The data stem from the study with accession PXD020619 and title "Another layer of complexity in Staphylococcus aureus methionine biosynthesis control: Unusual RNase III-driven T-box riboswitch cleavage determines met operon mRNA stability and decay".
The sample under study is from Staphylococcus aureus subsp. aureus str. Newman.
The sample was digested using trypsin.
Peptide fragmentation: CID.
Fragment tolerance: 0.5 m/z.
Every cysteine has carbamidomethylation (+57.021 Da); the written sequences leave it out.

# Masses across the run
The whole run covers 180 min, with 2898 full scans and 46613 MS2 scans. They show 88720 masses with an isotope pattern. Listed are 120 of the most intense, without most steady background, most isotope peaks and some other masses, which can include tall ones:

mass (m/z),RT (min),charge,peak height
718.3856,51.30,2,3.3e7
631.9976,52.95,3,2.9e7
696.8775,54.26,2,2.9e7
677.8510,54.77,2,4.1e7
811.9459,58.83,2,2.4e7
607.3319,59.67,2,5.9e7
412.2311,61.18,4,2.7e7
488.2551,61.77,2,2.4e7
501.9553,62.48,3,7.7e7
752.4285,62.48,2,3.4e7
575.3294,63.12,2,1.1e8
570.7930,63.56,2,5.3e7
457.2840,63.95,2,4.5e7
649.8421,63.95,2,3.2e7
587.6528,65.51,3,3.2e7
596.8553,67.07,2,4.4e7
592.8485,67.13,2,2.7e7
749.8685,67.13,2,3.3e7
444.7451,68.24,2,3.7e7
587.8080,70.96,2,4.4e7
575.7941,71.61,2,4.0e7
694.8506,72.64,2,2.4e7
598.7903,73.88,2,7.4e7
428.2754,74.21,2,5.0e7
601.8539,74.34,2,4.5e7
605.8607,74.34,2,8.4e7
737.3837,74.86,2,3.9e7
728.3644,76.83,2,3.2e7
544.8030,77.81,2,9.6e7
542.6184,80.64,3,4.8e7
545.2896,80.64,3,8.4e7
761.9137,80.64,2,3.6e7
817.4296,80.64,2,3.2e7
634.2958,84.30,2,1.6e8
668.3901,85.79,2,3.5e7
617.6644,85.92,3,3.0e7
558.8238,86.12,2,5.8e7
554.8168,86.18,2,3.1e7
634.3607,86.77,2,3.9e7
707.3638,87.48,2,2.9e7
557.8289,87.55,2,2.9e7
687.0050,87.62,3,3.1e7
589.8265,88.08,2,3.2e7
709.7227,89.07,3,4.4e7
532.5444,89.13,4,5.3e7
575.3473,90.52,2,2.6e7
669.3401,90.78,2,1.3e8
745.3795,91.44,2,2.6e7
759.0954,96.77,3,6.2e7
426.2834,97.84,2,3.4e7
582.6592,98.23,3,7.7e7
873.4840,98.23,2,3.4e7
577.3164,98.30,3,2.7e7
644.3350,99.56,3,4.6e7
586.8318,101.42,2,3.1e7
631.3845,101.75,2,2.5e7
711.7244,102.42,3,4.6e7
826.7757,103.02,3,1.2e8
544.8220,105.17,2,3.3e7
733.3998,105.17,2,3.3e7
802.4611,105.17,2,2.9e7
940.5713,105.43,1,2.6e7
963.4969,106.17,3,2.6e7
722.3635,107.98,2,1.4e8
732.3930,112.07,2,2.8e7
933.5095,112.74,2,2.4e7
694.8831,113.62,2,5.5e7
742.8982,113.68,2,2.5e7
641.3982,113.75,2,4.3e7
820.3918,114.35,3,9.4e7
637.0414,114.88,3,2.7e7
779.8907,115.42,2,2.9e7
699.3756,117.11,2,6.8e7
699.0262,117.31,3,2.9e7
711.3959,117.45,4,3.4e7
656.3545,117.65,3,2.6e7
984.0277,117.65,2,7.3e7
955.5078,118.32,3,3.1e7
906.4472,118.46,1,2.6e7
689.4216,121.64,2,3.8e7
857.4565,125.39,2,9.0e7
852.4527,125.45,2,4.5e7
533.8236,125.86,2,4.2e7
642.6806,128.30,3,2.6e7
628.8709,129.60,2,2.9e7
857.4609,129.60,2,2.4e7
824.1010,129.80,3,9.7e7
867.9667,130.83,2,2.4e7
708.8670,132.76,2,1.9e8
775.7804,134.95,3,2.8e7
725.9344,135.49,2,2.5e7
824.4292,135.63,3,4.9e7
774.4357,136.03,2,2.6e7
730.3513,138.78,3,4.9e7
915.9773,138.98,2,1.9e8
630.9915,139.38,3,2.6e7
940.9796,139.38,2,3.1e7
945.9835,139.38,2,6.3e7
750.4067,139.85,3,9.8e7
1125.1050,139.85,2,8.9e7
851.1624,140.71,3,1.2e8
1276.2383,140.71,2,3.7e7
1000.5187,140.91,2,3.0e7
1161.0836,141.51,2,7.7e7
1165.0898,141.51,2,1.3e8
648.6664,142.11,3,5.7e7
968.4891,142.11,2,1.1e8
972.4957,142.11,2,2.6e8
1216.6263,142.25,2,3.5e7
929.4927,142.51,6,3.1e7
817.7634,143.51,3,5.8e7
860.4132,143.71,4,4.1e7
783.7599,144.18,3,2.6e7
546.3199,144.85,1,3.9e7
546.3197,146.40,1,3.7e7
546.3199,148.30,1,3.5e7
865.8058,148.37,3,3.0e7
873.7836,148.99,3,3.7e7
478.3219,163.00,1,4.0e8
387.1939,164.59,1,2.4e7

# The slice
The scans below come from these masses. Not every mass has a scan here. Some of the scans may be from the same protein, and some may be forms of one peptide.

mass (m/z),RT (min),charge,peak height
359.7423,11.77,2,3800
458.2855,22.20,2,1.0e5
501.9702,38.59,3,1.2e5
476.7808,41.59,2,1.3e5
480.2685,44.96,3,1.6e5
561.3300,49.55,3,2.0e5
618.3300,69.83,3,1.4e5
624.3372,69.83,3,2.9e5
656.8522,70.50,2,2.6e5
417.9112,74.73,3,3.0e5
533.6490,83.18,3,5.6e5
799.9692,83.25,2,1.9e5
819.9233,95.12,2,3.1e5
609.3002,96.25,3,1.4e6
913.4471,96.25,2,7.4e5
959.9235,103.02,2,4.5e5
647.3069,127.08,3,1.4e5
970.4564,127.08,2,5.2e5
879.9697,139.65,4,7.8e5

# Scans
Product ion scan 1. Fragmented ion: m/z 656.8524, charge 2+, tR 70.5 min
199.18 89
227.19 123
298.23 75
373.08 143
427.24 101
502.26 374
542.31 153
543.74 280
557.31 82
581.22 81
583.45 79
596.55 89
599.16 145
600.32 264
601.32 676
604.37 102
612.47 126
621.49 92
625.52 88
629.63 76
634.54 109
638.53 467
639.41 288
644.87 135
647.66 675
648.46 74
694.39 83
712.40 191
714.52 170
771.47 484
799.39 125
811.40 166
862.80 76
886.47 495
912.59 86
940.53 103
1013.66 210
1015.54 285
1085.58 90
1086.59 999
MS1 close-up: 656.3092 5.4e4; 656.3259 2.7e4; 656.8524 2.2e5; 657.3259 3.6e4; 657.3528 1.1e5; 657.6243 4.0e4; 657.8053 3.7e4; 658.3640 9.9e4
Marked peaks: y3 (373.08) | y4 (502.26) | y5 (601.32) | y6 (714.52) | y7 (771.47) | y8 (886.47) | y9 (1015.54) | y10 (1086.59) | y10(2+) (543.74) | y11(2+) (600.32) | b2 (227.19) | b3 (298.23) | b4 (427.24) | b5 (542.31) | b7 (712.40) | b8 (811.40) | b9 (940.53) | y5-H2O (583.45) | b6-H2O (581.22) | b7-H2O (694.39) | a2 (199.18) | parent-H2O(2+) (647.66)
Candidate sequences:
  LLAEDGIVESTR[+10.0083] (0.99)

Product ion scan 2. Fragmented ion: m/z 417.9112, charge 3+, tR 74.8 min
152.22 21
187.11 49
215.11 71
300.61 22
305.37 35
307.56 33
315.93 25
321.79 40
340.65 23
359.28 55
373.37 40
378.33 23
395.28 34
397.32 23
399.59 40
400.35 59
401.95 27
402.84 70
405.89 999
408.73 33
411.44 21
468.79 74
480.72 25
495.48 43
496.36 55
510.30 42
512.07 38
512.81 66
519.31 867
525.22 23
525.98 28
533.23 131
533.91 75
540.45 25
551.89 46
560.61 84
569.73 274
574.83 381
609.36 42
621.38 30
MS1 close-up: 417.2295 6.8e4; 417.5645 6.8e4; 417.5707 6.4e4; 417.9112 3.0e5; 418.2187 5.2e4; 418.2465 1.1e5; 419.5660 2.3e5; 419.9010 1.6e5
Marked peaks: y7(2+) (395.28) | y8(2+) (468.79) | y9(2+) (519.31) | y10(2+) (569.73) | b2 (215.11) | a2 (187.11)
Candidate sequences:
  LTTFLEHALAK[+8.0142] (0.30)
  something unlisted (0.70)

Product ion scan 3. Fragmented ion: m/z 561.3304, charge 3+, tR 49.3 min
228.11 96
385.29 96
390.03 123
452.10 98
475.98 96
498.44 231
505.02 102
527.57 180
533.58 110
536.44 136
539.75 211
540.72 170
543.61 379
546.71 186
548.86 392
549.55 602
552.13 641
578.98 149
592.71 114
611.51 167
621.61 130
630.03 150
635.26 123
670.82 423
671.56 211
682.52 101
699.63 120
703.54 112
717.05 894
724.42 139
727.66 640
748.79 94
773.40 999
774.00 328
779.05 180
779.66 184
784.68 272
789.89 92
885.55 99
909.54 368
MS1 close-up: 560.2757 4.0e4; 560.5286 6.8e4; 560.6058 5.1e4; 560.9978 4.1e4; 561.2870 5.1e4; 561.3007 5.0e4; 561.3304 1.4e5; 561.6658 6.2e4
Marked peaks: y3 (385.29) | y4 (498.44) | y5 (611.51) | y6 (682.52) | y7 (779.66) | y12(2+) (717.05) | y13(2+) (773.40) | b9(2+) (536.44) | b7-H2O (885.55) | b9-H2O(2+) (527.57)
Candidate sequences:
  K[+8.0142]LCR[+10.0083]PETPAIIVTR[+10.0083] (0.99)

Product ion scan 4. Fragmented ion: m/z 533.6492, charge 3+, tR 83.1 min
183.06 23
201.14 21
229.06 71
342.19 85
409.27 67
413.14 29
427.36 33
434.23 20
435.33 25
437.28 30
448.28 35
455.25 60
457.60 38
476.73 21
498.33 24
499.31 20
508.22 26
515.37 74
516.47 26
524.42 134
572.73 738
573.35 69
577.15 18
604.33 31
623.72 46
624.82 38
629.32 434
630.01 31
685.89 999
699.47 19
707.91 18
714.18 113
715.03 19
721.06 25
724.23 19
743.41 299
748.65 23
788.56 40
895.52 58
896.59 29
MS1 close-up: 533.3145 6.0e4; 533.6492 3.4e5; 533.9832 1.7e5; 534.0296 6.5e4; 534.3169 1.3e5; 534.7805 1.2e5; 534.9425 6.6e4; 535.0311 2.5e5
Marked peaks: y3(2+) (183.06) | y11(2+) (572.73) | y12(2+) (629.32) | y13(2+) (685.89) | y14(2+) (743.41) | b2 (229.06) | b3 (342.19) | b4 (455.25) | b4-H2O (437.28) | b5-H2O (508.22) | b14-H2O(2+) (714.18) | a2 (201.14)
Candidate sequences:
  LDLIAGEEGLSK[+8.0142]PIK[+8.0142] (0.90)

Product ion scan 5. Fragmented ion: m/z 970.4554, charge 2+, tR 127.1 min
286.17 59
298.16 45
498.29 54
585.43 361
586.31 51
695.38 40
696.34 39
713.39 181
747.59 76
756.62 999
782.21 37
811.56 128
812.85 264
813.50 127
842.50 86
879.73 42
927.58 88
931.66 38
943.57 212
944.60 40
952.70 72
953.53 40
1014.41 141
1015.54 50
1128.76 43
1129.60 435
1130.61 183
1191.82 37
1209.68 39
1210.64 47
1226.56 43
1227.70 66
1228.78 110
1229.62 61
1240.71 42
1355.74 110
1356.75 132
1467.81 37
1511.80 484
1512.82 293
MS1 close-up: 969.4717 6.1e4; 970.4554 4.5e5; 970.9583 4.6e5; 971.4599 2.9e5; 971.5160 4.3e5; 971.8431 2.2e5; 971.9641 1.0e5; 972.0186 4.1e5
Marked peaks: y2 (286.17) | y5 (585.43) | y6 (713.39) | y7 (842.50) | y8 (943.57) | y9 (1014.41) | y10 (1129.60) | y11 (1228.78) | y13 (1511.80) | y13(2+) (756.62) | y14(2+) (812.85) | b6 (811.56) | b10 (1227.70) | b11 (1355.74) | y11-H2O (1210.64) | y13-H2O(2+) (747.59) | b2-H2O (298.16) | b10-H2O (1209.68) | a4 (498.29) | y5 isotope (586.31) | y8 isotope (944.60) | y9 isotope (1015.54) | y10 isotope (1130.61) | y11 isotope (1229.62) | y13 isotope (1512.82)
Candidate sequences:
  EWLPWVDATEQPSDTR[+10.0083] (0.99)

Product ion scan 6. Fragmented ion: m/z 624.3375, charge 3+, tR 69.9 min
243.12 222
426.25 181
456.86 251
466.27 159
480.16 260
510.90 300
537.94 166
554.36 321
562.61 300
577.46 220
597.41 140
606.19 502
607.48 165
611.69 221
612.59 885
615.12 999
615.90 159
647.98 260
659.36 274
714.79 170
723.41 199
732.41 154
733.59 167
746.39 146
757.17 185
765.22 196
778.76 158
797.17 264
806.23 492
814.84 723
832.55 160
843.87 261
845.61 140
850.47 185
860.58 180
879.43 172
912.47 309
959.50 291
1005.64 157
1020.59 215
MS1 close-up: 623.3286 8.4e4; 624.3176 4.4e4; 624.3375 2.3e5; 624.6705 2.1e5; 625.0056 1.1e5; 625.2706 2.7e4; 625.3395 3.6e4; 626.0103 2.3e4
Marked peaks: y3 (426.25) | y4 (554.36) | y7 (912.47) | y7(2+) (456.86) | y11(2+) (647.98) | y13(3+) (510.90) | y14(2+) (814.84) | y15(2+) (879.43) | b2 (243.12) | b5 (577.46) | b8 (860.58) | b9 (959.50) | b9(2+) (480.16) | b10(2+) (537.94) | b12(2+) (659.36) | b13(2+) (723.41) | b15(2+) (843.87)
Candidate sequences:
  LEVK[+8.0142]VPEGVDNEQQIR[+10.0083] (0.99)

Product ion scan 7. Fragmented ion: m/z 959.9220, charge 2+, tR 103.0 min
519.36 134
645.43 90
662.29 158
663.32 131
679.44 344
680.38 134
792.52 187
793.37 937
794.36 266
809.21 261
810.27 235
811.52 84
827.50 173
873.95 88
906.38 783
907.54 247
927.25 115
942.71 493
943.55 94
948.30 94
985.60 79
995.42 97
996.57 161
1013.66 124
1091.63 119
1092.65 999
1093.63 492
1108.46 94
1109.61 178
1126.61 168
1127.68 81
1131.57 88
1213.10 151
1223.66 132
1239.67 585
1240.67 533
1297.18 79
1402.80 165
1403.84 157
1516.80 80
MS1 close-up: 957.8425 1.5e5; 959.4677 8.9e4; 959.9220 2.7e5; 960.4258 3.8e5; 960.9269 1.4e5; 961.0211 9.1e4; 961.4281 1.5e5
Marked peaks: y4 (519.36) | y5 (679.44) | y6 (793.37) | y7 (906.38) | y8 (1092.65) | y9 (1239.67) | y10 (1402.80) | y11 (1516.80) | y13(2+) (873.95) | b6 (680.38) | b7 (827.50) | b8 (1013.66) | b9 (1126.61) | b8-NH3 (996.57) | b9-NH3 (1109.61) | b10-NH3 (1223.66) | a8 (985.60) | b6-H2O or y5-NH3 (662.29) | y6 isotope (794.36) | y7 isotope (907.54) | y8 isotope (1093.63) | b9 isotope (1127.68) | y10 isotope (1403.84)
Candidate sequences:
  TAETNYFWLNCGYNR[+10.0083] (0.99)

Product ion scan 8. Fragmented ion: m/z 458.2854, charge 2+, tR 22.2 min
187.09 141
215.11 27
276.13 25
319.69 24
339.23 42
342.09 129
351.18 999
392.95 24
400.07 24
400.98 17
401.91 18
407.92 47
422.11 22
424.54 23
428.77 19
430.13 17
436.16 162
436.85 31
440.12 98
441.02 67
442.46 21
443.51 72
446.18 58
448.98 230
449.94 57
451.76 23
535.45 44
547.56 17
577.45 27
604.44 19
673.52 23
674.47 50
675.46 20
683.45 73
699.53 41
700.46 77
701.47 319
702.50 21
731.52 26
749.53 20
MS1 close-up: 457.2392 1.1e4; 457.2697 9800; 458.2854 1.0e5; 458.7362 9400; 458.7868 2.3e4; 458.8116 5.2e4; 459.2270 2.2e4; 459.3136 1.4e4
Marked peaks: y3 (339.23) | y6 (701.47) | y6(2+) (351.18) | y7(2+) (407.92) | b2 (215.11) | b5 (577.45) | b6 (674.47) | b7 (731.52) | y6-H2O (683.45) | a2 (187.09) | parent-H2O(2+) (448.98) | b6 isotope (675.46) | y6 isotope (702.50)
Candidate sequences:
  TIPVR[+10.0083]PGR[+10.0083] (0.99)

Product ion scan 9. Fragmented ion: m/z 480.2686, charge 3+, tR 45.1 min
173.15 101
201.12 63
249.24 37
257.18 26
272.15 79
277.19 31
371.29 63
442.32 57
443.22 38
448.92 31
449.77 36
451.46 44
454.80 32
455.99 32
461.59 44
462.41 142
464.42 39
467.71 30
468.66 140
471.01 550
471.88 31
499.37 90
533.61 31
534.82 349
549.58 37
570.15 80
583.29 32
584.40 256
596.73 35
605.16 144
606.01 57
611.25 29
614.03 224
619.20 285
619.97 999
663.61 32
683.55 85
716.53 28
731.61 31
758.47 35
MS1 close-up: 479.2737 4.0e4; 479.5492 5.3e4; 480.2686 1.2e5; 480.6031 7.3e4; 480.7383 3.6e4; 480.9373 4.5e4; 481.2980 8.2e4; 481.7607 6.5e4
Marked peaks: y6(2+) (449.77) | y7(2+) (499.37) | y8(2+) (534.82) | y9(2+) (584.40) | y10(2+) (619.97) | b2 (201.12) | b3 (272.15) | b4 (371.29) | b5 (442.32) | a2 (173.15)
Candidate sequences:
  SLAVAVYNHYK[+8.0142]R[+10.0083] (0.85)
  something unlisted (0.15)

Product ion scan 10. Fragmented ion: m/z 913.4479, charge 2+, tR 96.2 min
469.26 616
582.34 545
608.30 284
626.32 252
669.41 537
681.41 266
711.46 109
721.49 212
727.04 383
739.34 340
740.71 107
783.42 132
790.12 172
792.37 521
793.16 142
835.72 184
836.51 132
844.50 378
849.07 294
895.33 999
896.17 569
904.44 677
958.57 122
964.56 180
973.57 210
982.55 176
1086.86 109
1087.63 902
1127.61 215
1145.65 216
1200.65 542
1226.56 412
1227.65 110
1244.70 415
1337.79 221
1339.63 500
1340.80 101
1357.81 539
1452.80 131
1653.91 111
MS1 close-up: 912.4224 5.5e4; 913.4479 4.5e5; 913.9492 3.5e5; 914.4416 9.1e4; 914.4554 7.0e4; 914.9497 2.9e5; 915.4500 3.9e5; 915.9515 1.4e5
Marked peaks: y4 (469.26) | y5 (582.34) | y6 (681.41) | y7 (844.50) | y8 (973.57) | y9 (1087.63) | y10 (1200.65) | y11 (1337.79) | y11(2+) (669.41) | y12 (1452.80) | y12(2+) (727.04) | y13(2+) (792.37) | y14(2+) (849.07) | b5 (626.32) | b6 (739.34) | b8 (982.55) | b9 (1145.65) | b10 (1244.70) | b11 (1357.81) | y13-H2O(2+) (783.42) | b5-H2O (608.30) | b6-H2O (721.49) | b8-H2O (964.56) | b9-H2O (1127.61) | b10-H2O (1226.56) | b11-H2O (1339.63) | b14-H2O (1653.91) | a6 (711.46) | parent-H2O(2+) (904.44) | b10-H2O isotope (1227.65) | b11-H2O isotope (1340.80)
Candidate sequences:
  EIMDHLNEYVIGQEK[+8.0142] (0.99)

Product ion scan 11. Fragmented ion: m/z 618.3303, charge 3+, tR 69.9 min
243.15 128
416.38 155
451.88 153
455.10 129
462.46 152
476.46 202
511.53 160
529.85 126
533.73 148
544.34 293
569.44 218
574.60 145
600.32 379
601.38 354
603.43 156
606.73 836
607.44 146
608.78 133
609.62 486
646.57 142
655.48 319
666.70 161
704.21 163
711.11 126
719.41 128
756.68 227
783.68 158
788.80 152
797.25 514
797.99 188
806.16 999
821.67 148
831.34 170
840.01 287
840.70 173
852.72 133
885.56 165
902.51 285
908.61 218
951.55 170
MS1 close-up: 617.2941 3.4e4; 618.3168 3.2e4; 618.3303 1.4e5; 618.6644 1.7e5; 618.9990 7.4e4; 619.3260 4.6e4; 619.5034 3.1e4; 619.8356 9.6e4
Marked peaks: y3 (416.38) | y4 (544.34) | y7 (902.51) | y7(2+) (451.88) | y9(2+) (529.85) | y13(2+) (756.68) | y14(2+) (806.16) | b2 (243.15) | b5 (569.44) | b9 (951.55) | b9(2+) (476.46) | b10(2+) (533.73) | b12(2+) (655.48) | b13(2+) (719.41) | b14(2+) (783.68) | b15(2+) (840.01) | b12-H2O(2+) (646.57)
Candidate sequences:
  LEVKVPEGVDNEQQIR (0.99)

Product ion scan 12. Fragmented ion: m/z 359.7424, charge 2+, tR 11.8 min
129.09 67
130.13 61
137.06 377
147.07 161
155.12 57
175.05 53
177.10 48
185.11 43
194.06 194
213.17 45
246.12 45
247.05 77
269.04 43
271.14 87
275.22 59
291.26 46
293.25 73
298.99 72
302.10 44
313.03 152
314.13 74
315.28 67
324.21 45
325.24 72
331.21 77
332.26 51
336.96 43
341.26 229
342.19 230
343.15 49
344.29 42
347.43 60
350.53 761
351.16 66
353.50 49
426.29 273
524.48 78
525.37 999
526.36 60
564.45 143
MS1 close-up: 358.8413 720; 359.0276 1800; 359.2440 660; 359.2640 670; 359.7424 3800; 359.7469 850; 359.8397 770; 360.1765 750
Marked peaks: y1 (155.12) | y3 (325.24) | y4 (426.29) | y5 (525.37) | b2 (194.06) | b3 (293.25) | b6 (564.45) | y1-H2O (137.06) | b2-NH3 (177.10) | b3-H2O (275.22) | parent-H2O(2+) (350.53) | y5 isotope (526.36)
Candidate sequences:
  K[+8.0142]GVTIGK[+8.0142] (0.90)

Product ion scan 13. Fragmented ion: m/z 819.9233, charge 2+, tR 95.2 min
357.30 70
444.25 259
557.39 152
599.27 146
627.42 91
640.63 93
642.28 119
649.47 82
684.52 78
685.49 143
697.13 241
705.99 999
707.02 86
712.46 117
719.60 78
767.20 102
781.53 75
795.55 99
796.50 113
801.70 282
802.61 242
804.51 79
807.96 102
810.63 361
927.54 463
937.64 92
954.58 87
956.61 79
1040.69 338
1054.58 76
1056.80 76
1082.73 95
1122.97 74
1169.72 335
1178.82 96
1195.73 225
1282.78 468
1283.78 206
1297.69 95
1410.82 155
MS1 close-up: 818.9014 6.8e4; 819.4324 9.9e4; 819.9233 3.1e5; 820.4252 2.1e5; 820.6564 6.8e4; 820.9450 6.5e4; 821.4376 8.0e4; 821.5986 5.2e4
Marked peaks: y3 (357.30) | y4 (444.25) | y5 (557.39) | y6 (685.49) | y8 (927.54) | y9 (1040.69) | y10 (1169.72) | y11 (1297.69) | y11(2+) (649.47) | y12 (1410.82) | y12(2+) (705.99) | b5 (599.27) | b6 (712.46) | b8 (954.58) | b9 (1082.73) | b10 (1195.73) | b11 (1282.78) | y7-H2O (795.55) | y7-NH3 (796.50) | y11-H2O(2+) (640.63) | y12-H2O(2+) (697.13) | b8-NH3 (937.64) | a6 (684.52) | a9 (1054.58) | parent-H2O(2+) (810.63) | b11 isotope (1283.78)
Candidate sequences:
  LDIQELNQQISDSK[+8.0142] (0.99)

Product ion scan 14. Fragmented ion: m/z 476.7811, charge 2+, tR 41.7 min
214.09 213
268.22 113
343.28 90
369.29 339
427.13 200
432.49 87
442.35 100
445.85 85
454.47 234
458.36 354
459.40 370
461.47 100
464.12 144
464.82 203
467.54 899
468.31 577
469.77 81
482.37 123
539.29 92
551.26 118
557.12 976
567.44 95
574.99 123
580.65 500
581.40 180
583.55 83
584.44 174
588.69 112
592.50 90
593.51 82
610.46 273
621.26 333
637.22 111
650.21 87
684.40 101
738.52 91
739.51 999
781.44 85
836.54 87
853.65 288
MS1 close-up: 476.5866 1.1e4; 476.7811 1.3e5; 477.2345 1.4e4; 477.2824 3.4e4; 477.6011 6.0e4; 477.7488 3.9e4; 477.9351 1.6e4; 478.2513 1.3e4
Marked peaks: y2 (268.22) | y3 (369.29) | y4 (482.37) | y5 (610.46) | y6 (739.51) | y7 (853.65) | b2 (214.09) | b3 (343.28) | b5 (584.44) | y7-NH3 (836.54) | b7-NH3 (781.44) | parent-H2O(2+) (467.54)
Candidate sequences:
  VNEQITLK[+8.0142] (0.99)

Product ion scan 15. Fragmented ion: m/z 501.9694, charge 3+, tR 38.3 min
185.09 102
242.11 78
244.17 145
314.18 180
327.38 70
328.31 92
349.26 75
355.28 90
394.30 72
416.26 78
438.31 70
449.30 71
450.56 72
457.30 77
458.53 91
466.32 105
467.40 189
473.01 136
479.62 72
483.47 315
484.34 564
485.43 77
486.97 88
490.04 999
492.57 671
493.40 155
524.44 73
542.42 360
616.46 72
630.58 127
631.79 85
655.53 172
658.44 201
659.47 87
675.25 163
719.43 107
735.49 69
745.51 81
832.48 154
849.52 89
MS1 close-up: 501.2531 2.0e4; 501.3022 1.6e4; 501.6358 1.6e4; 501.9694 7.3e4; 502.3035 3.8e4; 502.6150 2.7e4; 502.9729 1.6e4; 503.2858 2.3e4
Marked peaks: y3 (349.26) | y5 (542.42) | y6 (655.53) | y8(2+) (449.30) | b2 (242.11) | b4 (492.57) | b7 (849.52) | y4-H2O (467.40) | y5-H2O (524.44) | b8-H2O(2+) (473.01) | y6(2+) or a3 (328.31) | b4 isotope (493.40)
Candidate sequences:
  QINK[+8.0142]DELIGK[+8.0142]PPK[+8.0142] (0.99)

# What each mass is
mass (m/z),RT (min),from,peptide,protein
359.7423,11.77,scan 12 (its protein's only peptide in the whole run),K[+8.0142]GVTIGK[+8.0142],Competence protein ComGE (A0A0H3KGQ0) (rests on one peptide)
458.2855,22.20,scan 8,TIPVR[+10.0083]PGR[+10.0083],hprK
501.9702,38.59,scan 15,QINK[+8.0142]DELIGK[+8.0142]PPK[+8.0142],hprK
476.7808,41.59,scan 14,VNEQITLK[+8.0142],Uncharacterized protein (A0A0H3KEA1)
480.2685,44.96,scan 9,SLAVAVYNHYK[+8.0142]R[+10.0083],clpX
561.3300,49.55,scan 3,K[+8.0142]LCR[+10.0083]PETPAIIVTR[+10.0083],hprK
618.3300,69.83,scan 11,LEVKVPEGVDNEQQIR,dnaJ
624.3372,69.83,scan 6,LEVK[+8.0142]VPEGVDNEQQIR[+10.0083],dnaJ
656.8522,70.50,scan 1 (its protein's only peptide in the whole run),LLAEDGIVESTR[+10.0083],Uncharacterized protein (A0A0H3K5L3) (rests on one peptide)
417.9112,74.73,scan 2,LTTFLEHALAK[+8.0142] (only a guess),"hprK, if the peptide is right"
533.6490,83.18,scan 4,LDLIAGEEGLSK[+8.0142]PIK[+8.0142],hprK
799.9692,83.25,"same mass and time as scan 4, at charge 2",LDLIAGEEGLSK[+8.0142]PIK[+8.0142],hprK
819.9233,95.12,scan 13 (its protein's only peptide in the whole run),LDIQELNQQISDSK[+8.0142],Uncharacterized protein (A0A0H3K8Q2) (rests on one peptide)
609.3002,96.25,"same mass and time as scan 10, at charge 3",EIMDHLNEYVIGQEK[+8.0142],clpX
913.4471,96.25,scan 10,EIMDHLNEYVIGQEK[+8.0142],clpX
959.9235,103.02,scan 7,TAETNYFWLNCGYNR[+10.0083],Uncharacterized protein (A0A0H3K9S4)
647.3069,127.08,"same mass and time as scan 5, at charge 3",EWLPWVDATEQPSDTR[+10.0083],Uncharacterized protein (A0A0H3KEA1)
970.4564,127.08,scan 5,EWLPWVDATEQPSDTR[+10.0083],Uncharacterized protein (A0A0H3KEA1)
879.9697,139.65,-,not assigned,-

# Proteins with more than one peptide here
- Scans 3, 4, 8 and 15: 4 peptides of HPr kinase/phosphorylase (hprK, A6QF68). These scans cover residues 13-27, 75-88, 181-193 and 260-267 of its 310 residues. Scan 2 may belong here too.
- Scans 5 and 14: 2 peptides of Uncharacterized protein (NWMN_0335, A0A0H3KEA1). These scans cover residues 6-13 and 36-51 of its 181 residues.
- Scans 9 and 10: 2 peptides of ATP-dependent Clp protease ATP-binding subunit ClpX (clpX, A6QHK8). These scans cover residues 66-80 and 84-95 of its 420 residues.